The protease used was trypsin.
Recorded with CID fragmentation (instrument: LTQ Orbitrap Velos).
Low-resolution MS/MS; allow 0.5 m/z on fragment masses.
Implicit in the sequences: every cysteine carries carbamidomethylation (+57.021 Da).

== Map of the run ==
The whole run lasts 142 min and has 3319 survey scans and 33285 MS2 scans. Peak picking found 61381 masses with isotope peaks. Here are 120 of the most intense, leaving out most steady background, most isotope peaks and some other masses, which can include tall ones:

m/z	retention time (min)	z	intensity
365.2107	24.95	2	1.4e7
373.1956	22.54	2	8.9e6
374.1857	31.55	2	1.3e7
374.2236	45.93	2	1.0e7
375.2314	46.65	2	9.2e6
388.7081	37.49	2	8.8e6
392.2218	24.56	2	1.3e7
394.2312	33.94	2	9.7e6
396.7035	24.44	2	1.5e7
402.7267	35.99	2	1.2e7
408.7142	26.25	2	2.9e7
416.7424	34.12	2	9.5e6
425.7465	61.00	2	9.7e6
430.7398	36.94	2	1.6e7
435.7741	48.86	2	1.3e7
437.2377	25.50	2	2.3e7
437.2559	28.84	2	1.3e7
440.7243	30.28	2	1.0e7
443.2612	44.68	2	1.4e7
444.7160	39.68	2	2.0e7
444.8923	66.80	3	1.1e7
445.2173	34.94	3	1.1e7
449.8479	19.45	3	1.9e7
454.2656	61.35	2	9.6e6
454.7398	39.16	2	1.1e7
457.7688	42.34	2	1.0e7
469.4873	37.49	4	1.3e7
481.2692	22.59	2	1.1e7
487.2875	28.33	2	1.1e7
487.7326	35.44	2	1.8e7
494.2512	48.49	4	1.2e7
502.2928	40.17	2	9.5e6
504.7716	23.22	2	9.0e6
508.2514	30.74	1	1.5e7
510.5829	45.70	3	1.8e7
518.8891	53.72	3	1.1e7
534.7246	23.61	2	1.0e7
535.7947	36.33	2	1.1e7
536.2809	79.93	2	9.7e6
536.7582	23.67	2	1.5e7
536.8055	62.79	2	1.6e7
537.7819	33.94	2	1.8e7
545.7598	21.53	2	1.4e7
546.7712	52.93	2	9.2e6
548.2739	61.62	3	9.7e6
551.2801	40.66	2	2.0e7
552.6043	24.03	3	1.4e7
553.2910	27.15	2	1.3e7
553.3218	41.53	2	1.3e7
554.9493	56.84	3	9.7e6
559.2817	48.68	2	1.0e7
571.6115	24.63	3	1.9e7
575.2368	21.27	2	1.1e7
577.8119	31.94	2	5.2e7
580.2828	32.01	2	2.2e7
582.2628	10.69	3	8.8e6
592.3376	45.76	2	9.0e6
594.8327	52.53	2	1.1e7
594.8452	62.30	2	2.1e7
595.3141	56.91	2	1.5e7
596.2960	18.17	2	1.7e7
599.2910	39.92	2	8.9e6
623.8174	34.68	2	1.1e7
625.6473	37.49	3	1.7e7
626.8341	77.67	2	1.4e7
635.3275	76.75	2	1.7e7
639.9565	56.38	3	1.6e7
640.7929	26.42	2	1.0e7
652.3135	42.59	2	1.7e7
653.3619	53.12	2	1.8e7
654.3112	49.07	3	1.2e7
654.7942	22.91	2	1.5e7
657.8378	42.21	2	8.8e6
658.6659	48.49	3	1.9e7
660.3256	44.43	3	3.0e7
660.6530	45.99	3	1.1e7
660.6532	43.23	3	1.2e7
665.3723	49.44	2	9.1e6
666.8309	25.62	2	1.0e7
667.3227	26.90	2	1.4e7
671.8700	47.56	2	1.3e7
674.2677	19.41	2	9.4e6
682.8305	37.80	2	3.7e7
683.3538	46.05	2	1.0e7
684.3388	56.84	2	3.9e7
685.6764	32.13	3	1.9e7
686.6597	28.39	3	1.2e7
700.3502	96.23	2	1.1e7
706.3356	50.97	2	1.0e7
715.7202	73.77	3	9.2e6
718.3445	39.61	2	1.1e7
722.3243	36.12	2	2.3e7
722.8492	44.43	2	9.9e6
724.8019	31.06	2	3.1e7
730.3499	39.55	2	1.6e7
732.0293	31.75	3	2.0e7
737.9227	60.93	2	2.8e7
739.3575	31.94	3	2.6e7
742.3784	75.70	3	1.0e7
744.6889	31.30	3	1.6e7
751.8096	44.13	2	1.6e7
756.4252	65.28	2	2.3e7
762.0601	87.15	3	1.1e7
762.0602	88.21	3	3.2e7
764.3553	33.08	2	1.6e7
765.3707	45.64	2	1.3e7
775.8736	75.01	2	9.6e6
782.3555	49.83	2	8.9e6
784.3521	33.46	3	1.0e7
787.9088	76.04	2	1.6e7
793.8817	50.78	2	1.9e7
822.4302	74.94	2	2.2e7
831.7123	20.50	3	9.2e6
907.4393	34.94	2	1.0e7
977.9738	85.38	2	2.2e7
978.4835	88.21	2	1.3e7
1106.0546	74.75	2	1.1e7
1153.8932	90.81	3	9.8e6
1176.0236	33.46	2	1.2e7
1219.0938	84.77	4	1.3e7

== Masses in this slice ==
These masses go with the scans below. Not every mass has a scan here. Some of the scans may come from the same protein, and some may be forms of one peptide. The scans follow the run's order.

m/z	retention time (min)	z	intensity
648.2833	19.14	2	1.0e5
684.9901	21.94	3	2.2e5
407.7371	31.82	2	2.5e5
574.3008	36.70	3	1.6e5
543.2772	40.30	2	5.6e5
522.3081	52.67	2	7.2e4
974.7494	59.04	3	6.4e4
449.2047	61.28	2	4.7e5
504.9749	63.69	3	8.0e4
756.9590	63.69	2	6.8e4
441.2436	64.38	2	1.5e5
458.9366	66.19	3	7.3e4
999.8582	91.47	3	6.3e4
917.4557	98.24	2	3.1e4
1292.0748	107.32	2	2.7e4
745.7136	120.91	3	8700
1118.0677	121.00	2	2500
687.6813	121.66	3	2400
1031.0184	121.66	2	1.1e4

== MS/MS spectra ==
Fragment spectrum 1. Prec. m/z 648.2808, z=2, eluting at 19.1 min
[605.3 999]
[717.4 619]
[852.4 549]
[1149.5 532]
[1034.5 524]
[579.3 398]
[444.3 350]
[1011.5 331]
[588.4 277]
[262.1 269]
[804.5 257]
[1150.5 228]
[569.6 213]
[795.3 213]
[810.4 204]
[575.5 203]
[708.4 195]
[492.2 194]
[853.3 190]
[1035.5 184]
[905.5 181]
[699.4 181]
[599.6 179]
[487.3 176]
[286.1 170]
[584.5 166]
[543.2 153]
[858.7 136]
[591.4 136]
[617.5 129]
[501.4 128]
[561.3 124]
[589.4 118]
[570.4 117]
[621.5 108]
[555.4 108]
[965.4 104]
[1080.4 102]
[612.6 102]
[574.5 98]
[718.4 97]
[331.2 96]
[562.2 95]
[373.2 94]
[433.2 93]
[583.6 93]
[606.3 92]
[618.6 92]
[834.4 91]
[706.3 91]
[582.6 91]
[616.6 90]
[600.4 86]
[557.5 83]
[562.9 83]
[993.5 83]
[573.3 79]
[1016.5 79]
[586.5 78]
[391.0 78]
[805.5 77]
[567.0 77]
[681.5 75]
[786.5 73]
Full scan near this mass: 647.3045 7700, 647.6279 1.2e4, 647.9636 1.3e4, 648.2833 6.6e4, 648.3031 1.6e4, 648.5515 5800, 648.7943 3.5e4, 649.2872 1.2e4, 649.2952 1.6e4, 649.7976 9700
Peak assignments: 492.2 is y4, 579.3 is y5, 852.4 is y7, 584.5 is y9++, 444.3 is b3, 717.4 is b5, 804.5 is b6, 905.5 is b7, 1034.5 is b8, 1149.5 is b9, 561.3 is y5-H2O, 834.4 is y7-H2O, 699.4 is b5-H2O, 786.5 is b6-H2O, 1016.5 is b8-H2O, 718.4 is b5 13C, 805.5 is b6 13C, 853.3 is y7 13C, 1035.5 is b8 13C
Candidates:
* QWESWSTEDK	very strong

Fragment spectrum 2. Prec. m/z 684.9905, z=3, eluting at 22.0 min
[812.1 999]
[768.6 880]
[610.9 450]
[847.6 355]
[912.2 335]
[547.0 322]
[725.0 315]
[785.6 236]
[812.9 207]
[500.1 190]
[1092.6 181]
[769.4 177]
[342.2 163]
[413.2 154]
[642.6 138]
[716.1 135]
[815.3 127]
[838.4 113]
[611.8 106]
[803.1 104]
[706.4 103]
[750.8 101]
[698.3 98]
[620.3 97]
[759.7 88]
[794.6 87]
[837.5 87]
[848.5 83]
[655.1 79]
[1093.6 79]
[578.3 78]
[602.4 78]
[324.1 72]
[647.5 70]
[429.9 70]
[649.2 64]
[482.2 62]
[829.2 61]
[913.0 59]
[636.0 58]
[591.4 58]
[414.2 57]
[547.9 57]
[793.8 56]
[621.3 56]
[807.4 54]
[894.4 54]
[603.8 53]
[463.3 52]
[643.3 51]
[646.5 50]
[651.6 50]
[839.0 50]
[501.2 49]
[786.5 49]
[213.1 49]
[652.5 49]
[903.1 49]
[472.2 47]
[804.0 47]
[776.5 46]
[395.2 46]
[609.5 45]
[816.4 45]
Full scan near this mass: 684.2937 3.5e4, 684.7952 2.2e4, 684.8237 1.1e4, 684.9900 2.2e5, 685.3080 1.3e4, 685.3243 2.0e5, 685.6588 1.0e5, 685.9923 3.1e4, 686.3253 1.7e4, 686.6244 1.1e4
Peak assignments: 463.3 is y4, 578.3 is y5, 706.4 is y6, 807.4 is y7, 894.4 is y8, 1092.6 is y10, 547.0 is y10++, 610.9 is y11++, 725.0 is y13++, 768.6 is y14++, 812.1 is y15++, 847.6 is y16++, 912.2 is y17++, 803.1 is y15-H2O++, 213.1 is b2-H2O, 342.2 is b3-H2O, 413.2 is b4-H2O, 500.1 is b5-H2O, 815.3 is b8-H2O, 837.5 is b16-H2O++, 414.2 is b4-H2O 13C, 501.2 is b5-H2O 13C, 816.4 is b8-H2O 13C, 1093.6 is y10 13C
Candidates:
* ETEASSEVKPTSTQDTSQK	very strong

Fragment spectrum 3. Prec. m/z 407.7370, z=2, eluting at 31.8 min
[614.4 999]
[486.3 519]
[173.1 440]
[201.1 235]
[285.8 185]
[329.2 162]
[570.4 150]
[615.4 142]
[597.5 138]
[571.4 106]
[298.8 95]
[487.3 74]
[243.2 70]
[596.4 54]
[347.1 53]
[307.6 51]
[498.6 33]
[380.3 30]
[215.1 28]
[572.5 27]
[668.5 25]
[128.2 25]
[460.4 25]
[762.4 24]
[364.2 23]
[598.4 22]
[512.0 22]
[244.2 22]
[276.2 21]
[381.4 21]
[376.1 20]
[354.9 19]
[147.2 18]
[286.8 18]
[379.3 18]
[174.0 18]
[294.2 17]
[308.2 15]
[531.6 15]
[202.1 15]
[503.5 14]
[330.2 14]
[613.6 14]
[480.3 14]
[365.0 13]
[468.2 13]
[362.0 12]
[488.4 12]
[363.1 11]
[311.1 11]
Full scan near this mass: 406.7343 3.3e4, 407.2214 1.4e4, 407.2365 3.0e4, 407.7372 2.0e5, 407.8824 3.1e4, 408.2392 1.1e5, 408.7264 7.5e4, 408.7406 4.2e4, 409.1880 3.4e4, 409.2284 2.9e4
Peak assignments: 276.2 is y2, 486.3 is y4, 614.4 is y5, 307.6 is y5++, 364.2 is y6++, 201.1 is b2, 329.2 is b3, 668.5 is b6, 596.4 is y5-H2O, 298.8 is y5-H2O++, 173.1 is a2, 487.3 is y4 13C, 615.4 is y5 13C
Candidates:
* SIQPLEK	moderate

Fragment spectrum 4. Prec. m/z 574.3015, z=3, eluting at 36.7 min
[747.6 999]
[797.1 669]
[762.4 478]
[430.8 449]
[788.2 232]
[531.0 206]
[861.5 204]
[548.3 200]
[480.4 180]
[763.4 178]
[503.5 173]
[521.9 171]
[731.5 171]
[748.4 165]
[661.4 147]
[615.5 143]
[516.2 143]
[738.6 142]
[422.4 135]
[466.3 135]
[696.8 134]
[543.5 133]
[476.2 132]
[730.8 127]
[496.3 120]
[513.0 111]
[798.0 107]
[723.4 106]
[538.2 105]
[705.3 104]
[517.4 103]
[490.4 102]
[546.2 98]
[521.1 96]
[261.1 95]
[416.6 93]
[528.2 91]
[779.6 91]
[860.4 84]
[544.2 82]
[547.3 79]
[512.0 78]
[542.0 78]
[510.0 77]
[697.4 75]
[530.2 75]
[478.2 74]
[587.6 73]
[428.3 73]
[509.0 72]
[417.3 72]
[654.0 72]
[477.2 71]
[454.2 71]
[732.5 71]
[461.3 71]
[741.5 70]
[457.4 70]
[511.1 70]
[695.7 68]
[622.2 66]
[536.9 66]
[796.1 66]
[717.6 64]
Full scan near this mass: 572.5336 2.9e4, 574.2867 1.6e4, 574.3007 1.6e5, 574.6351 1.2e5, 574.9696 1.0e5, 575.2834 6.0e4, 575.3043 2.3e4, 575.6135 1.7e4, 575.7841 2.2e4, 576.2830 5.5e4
Peak assignments: 261.1 is y2, 461.3 is y4, 548.3 is y5, 661.4 is y6, 762.4 is y7, 861.5 is y8, 528.2 is y10++, 615.5 is y12++, 696.8 is y13++, 747.6 is y14++, 797.1 is y15++, 723.4 is b7, 860.4 is b8, 430.8 is b8++, 480.4 is b9++, 531.0 is b10++, 587.6 is b11++, 730.8 is b14++, 705.3 is b7-H2O, 788.2 is b15++ or y15-H2O++, 763.4 is y7 13C
Candidates:
* KVTYSSGHVTLSAENK	very strong

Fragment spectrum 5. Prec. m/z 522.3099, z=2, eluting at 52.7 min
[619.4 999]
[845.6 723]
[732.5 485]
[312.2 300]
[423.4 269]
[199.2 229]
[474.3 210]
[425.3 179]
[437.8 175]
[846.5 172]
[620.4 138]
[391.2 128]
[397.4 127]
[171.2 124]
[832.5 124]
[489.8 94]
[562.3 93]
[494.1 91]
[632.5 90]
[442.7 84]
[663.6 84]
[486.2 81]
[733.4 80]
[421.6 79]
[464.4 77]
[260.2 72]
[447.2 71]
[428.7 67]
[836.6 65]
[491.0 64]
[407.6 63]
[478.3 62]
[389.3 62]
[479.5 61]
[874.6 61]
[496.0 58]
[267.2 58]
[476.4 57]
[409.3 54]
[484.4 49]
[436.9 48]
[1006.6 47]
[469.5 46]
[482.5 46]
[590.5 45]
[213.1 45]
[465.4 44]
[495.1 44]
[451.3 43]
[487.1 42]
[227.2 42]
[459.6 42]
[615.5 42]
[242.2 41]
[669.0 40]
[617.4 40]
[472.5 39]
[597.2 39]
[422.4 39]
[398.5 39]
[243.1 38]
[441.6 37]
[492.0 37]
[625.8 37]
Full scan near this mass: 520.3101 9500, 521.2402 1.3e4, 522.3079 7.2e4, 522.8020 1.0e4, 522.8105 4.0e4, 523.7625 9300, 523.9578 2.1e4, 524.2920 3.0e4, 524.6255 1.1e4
Peak assignments: 562.3 is y6, 619.4 is y7, 732.5 is y8, 845.6 is y9, 423.4 is y9++, 199.2 is b2, 312.2 is b3, 425.3 is b4, 482.5 is b5, 464.4 is b5-H2O, 171.2 is a2, 397.4 is a4, 620.4 is y7 13C, 733.4 is y8 13C, 846.5 is y9 13C
Candidates:
* VVLIGDSGVGK	strong

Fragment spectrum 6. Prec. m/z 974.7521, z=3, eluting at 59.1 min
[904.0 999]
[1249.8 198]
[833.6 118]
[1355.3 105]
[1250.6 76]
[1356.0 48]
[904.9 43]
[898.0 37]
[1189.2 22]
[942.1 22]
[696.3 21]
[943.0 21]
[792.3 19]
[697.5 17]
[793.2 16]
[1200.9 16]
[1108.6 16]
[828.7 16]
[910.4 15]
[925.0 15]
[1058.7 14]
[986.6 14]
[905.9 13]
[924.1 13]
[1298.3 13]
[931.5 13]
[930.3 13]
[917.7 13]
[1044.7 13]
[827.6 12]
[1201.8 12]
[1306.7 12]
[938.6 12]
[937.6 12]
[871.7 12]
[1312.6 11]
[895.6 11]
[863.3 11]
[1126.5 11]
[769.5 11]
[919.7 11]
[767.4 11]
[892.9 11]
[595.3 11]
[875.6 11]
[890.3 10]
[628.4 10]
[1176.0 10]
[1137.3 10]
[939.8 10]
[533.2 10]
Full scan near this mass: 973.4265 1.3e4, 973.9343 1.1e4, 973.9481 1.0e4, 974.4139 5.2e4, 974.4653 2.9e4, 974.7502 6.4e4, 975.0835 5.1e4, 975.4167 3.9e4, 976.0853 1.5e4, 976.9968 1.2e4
Peak assignments: 696.3 is y19+++, 1249.8 is y23++, 833.6 is y23+++, 1355.3 is y25++, 904.0 is y25+++
Candidates:
* LVPNPGQEDMDRDGVGDACQGDFDADK isolated at M+1	strong

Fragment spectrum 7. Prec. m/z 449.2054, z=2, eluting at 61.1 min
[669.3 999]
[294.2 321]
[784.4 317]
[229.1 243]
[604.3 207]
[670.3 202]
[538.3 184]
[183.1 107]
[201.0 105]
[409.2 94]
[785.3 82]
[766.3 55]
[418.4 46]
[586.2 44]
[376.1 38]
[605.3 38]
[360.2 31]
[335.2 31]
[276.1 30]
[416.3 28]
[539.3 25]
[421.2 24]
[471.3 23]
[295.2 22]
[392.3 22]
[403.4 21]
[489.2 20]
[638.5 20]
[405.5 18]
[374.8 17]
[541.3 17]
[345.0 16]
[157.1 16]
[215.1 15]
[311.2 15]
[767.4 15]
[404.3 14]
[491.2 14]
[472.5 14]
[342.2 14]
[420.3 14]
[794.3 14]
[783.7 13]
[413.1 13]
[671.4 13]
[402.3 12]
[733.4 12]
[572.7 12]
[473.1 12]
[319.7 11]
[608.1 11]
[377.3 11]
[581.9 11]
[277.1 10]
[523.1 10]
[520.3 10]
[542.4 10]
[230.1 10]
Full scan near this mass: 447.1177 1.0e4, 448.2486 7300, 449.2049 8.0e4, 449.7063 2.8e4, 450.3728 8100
Peak assignments: 294.2 is y2, 409.2 is y3, 538.3 is y4, 669.3 is y5, 335.2 is y5++, 784.4 is y6, 229.1 is b2, 360.2 is b3, 489.2 is b4, 604.3 is b5, 276.1 is y2-H2O, 392.3 is y3-NH3, 766.3 is y6-H2O, 471.3 is b4-H2O, 586.2 is b5-H2O, 201.0 is a2, 539.3 is y4 13C, 605.3 is b5 13C, 670.3 is y5 13C, 767.4 is y6-H2O 13C, 785.3 is y6 13C
Candidates:
* LDMEDFK	very strong

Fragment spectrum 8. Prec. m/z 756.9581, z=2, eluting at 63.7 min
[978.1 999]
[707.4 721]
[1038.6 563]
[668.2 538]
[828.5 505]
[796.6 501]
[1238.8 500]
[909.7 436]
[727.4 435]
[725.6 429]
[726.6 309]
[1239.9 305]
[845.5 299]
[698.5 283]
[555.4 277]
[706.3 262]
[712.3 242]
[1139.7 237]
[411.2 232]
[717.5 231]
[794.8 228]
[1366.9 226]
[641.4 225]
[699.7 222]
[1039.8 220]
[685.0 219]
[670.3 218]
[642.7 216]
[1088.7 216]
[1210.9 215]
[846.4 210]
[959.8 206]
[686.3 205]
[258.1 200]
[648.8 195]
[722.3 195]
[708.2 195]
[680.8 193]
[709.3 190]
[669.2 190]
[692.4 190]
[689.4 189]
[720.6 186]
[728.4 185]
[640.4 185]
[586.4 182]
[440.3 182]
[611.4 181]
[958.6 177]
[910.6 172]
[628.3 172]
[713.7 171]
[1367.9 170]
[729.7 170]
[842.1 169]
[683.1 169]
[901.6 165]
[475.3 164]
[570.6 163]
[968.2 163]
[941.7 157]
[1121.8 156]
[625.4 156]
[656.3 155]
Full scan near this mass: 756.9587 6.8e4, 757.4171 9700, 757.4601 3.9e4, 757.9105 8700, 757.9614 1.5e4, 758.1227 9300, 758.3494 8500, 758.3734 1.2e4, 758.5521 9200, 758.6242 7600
Peak assignments: 475.3 is y4, 717.5 is y6, 845.5 is y8, 958.6 is y9, 555.4 is b5, 668.2 is b6, 725.6 is b7, 796.6 is b8, 909.7 is b9, 1038.6 is b10, 1139.7 is b11, 1238.8 is b12, 1366.9 is b13, 586.4 is y5-H2O, 707.4 is b7-H2O, 1121.8 is b11-H2O, 640.4 is a6, 258.1 is b2 or y2-NH3, 669.2 is b6 13C, 708.2 is b7-H2O 13C, 846.4 is y8 13C, 910.6 is b9 13C, 1039.8 is b10 13C, 1239.9 is b12 13C, 1367.9 is b13 13C
Candidates:
* TRVVVIGALETVQK	very strong

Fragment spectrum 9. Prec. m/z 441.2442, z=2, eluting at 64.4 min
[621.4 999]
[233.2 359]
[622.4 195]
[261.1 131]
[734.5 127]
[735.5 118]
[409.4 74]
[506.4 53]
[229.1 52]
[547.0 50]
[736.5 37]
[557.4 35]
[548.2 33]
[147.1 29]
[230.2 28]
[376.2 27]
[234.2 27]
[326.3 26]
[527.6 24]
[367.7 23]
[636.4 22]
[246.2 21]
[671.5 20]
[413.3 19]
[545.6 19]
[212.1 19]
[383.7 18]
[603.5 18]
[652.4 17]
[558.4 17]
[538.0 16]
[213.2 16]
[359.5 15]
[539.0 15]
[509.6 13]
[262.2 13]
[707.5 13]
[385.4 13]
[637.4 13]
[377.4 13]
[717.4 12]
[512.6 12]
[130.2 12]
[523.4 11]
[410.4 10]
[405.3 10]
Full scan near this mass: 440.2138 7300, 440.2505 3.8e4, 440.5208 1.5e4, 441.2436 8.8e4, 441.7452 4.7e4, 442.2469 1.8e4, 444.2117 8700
Peak assignments: 147.1 is y1, 246.2 is y2, 506.4 is y4, 621.4 is y5, 734.5 is y6, 261.1 is b2, 376.2 is b3, 636.4 is b5, 735.5 is b6, 229.1 is y2-NH3, 233.2 is a2, 622.4 is y5 13C, 736.5 is b6 13C
Candidates:
* FLDM(+15.99)LVK	strong

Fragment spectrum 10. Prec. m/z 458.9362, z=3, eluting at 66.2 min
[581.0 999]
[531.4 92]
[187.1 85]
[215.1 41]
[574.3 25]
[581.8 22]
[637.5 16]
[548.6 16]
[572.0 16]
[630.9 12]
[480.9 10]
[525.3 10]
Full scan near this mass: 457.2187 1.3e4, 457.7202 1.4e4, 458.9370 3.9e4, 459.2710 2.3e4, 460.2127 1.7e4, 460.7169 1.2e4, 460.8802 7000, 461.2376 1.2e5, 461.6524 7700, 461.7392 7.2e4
Peak assignments: 531.4 is y9++, 581.0 is y10++, 215.1 is b2, 187.1 is a2
Candidates:
* TIVTTLQDSIRK	strong

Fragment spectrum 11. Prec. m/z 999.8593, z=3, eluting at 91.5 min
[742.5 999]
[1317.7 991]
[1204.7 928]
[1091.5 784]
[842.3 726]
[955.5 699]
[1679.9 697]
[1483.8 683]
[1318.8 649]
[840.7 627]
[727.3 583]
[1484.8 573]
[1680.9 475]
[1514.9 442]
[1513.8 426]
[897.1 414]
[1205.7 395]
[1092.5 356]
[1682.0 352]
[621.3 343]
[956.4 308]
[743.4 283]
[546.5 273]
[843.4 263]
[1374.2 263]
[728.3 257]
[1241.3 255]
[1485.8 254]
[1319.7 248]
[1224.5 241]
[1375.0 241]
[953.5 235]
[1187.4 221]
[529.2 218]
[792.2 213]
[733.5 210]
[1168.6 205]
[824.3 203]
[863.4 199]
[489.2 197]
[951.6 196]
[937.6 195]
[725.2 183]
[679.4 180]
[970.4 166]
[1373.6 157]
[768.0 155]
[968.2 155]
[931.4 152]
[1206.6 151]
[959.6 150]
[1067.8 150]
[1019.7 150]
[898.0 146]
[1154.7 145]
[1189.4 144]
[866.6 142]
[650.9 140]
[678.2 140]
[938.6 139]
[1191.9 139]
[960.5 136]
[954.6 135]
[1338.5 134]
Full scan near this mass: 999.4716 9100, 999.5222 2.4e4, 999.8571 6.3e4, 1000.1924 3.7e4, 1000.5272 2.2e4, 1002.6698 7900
Peak assignments: 727.3 is y8, 842.3 is y9, 955.5 is y10, 1168.6 is y12, 1483.8 is y15, 742.5 is y15++, 1679.9 is y17, 840.7 is y17++, 897.1 is y18++, 953.5 is y19++, 1067.8 is y21++, 1224.5 is y25++, 1338.5 is y27++, 1374.2 is y28++, 621.3 is b6, 678.2 is b7, 863.4 is b9, 1091.5 is b11, 546.5 is b11++, 1204.7 is b12, 1317.7 is b13, 1513.8 is b15, 733.5 is y15-H2O++, 728.3 is y8 13C, 843.4 is y9 13C, 956.4 is y10 13C, 1092.5 is b11 13C, 1205.7 is b12 13C, 1318.8 is b13 13C, 1484.8 is y15 13C, 1514.9 is b15 13C, 1680.9 is y17 13C
Candidates:
* HIADLAGNAEVILPVPAFNVIN(+0.98)GGSHAGNK isolated at M+1	strong

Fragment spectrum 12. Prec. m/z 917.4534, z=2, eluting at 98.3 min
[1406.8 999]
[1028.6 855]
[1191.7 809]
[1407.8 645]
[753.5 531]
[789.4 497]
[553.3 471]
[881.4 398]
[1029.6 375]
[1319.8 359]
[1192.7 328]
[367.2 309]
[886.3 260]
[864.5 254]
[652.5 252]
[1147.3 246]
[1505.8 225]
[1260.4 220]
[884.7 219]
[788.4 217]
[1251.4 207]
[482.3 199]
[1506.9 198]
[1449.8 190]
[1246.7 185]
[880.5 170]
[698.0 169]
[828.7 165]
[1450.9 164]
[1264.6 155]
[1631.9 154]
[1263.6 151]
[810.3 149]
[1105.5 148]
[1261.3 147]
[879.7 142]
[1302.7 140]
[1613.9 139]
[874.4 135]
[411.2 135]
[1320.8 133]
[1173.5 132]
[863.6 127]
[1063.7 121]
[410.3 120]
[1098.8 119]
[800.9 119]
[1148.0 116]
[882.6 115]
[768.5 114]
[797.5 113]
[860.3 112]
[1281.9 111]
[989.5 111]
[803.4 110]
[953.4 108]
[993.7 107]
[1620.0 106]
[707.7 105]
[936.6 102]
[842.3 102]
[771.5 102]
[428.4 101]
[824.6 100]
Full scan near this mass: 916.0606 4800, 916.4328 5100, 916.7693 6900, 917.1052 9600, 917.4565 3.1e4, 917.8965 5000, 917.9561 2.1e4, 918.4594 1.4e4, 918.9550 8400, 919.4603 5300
Peak assignments: 367.2 is y3, 482.3 is y4, 553.3 is y5, 652.5 is y6, 753.5 is y7, 881.4 is y8, 1028.6 is y9, 1191.7 is y10, 1319.8 is y11, 1406.8 is y12, 1505.8 is y13, 810.3 is y14++, 428.4 is b4, 1281.9 is b11, 1302.7 is y11-NH3, 410.3 is b4-H2O, 411.2 is b4-NH3, 788.4 is b7-H2O, 789.4 is b7-NH3, 936.6 is b8-NH3, 1063.7 is b9-H2O, 1263.6 is b11-H2O, 1264.6 is b11-NH3, 1449.8 is b13-H2O, 882.6 is y8 13C, 1029.6 is y9 13C, 1192.7 is y10 13C, 1320.8 is y11 13C, 1407.8 is y12 13C, 1450.9 is b13-H2O 13C, 1506.9 is y13 13C
Candidates:
* QSLVSQYFQTVADYGK	very strong

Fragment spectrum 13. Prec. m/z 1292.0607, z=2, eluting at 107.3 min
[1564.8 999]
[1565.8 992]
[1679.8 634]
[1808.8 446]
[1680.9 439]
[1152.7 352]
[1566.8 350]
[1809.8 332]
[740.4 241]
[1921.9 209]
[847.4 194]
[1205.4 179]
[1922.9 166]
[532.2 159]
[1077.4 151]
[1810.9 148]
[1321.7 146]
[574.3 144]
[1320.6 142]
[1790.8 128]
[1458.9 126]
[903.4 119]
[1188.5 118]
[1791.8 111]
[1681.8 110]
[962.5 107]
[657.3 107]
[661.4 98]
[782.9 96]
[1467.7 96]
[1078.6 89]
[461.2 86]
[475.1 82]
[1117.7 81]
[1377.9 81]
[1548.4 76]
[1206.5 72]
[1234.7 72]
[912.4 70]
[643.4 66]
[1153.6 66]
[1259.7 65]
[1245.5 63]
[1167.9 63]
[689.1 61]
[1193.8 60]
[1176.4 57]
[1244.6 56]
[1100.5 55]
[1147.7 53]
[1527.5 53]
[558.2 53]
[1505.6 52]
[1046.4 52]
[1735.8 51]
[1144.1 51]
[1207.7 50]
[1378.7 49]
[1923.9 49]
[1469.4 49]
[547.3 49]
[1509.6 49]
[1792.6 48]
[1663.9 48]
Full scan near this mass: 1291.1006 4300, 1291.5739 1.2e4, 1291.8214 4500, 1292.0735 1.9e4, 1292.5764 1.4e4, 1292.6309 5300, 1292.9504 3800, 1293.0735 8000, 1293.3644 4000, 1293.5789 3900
Peak assignments: 461.2 is y3, 532.2 is y4, 847.4 is y6, 962.5 is y7, 1077.4 is y8, 1205.4 is y9, 1320.6 is y10, 1467.7 is y11, 1564.8 is y12, 782.9 is y12++, 1679.8 is y13, 1808.8 is y14, 1152.7 is y19++, 475.1 is b4, 574.3 is b5, 903.4 is b8, 1377.9 is b12, 1505.6 is b13, 1735.8 is b15, 1188.5 is y9-NH3, 1790.8 is y14-H2O, 1244.6 is b11-H2O, 661.4 is y5 or b6, 1921.9 is y15 or b16, 1078.6 is y8 13C, 1206.5 is y9 13C, 1321.7 is y10 13C, 1378.7 is b12 13C, 1565.8 is y12 13C, 1680.9 is y13 13C, 1791.8 is y14-H2O 13C, 1809.8 is y14 13C
Candidates:
* DYPVVSIEDPFDQDDWEAWQK isolated at M+1	strong

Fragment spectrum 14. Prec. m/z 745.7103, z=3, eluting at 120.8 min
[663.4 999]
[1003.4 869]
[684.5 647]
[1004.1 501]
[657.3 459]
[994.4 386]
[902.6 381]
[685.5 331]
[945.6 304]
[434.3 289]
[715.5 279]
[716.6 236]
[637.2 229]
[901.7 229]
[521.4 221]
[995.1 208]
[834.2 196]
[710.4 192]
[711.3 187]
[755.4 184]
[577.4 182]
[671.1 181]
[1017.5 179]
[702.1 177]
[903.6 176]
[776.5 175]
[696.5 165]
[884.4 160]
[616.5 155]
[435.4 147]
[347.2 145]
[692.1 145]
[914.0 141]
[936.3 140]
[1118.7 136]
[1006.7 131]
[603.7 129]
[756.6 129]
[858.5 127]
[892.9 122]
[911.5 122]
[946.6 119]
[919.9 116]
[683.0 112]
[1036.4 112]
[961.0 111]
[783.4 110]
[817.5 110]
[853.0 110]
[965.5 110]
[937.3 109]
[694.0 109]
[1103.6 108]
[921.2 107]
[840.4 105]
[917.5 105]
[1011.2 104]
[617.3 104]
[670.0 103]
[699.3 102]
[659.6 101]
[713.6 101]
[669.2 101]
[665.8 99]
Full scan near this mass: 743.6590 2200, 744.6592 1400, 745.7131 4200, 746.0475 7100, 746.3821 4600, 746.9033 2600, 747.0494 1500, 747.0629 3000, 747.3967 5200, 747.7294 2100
Peak assignments: 347.2 is y3, 434.3 is y4, 521.4 is y5, 684.5 is y6, 755.4 is y7, 902.6 is y8, 1017.5 is y9, 1003.4 is y18++, 945.6 is b8, 776.5 is b14++, 901.7 is b16++, 685.5 is y6 13C, 903.6 is y8 13C, 946.6 is b8 13C
Candidates:
* VMPLYELVTATDFAYSSTVK	very strong

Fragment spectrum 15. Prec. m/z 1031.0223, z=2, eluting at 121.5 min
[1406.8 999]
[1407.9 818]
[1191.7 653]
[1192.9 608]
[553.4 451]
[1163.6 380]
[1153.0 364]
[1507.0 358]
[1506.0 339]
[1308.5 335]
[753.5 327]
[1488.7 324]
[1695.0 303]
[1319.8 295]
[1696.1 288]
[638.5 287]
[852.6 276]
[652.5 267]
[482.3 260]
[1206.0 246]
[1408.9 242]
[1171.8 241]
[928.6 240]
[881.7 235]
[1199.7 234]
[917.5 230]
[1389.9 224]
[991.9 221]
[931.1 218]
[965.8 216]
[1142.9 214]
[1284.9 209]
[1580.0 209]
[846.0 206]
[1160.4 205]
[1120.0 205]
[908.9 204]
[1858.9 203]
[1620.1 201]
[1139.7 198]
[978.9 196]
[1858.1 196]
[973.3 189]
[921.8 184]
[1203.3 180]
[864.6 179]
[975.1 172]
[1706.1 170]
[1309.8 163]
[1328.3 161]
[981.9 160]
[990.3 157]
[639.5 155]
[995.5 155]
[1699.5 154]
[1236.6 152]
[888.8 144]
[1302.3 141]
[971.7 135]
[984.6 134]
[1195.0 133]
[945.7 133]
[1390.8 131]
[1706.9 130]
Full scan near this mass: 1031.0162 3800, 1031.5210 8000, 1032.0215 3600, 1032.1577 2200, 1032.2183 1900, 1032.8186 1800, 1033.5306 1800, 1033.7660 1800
Compared with scan 12, this peptide measures about 227.14 Da heavier. The peaks in common include that scan's y5, y6, y7, y8, y10, y11, y12 and y13.
Peak assignments: 482.3 is y4, 553.4 is y5, 652.5 is y6, 753.5 is y7, 881.7 is y8, 1191.7 is y10, 1319.8 is y11, 1406.8 is y12, 1506.0 is y13, 1706.1 is y15, 917.5 is y16++, 1580.0 is b14, 1695.0 is b15, 1858.1 is b16, 864.6 is y8-NH3, 638.5 is b6-NH3, 852.6 is b8-H2O, 639.5 is b6-NH3 13C, 1192.9 is y10 13C, 1407.9 is y12 13C, 1507.0 is y13 13C, 1696.1 is b15 13C, 1706.9 is y15 13C, 1858.9 is b16 13C
Candidates:
* NLQSLVSQYFQTVADYGK	very strong

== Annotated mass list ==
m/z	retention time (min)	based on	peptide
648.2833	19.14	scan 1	QWESWSTEDK
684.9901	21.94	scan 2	ETEASSEVKPTSTQDTSQK
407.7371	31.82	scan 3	SIQPLEK (uncertain)
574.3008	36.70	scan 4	KVTYSSGHVTLSAENK
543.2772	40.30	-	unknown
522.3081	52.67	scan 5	VVLIGDSGVGK
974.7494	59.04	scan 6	LVPNPGQEDMDRDGVGDACQGDFDADK isolated at M+1
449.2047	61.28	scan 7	LDMEDFK
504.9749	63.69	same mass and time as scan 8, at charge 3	TRVVVIGALETVQK
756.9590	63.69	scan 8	TRVVVIGALETVQK
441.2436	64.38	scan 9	FLDM(+15.99)LVK
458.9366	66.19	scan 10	TIVTTLQDSIRK
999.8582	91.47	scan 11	HIADLAGNAEVILPVPAFNVIN(+0.98)GGSHAGNK isolated at M+1
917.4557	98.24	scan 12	QSLVSQYFQTVADYGK
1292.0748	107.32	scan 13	DYPVVSIEDPFDQDDWEAWQK isolated at M+1
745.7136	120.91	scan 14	VMPLYELVTATDFAYSSTVK
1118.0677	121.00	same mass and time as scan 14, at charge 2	VMPLYELVTATDFAYSSTVK
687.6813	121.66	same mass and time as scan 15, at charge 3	NLQSLVSQYFQTVADYGK
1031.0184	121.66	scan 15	NLQSLVSQYFQTVADYGK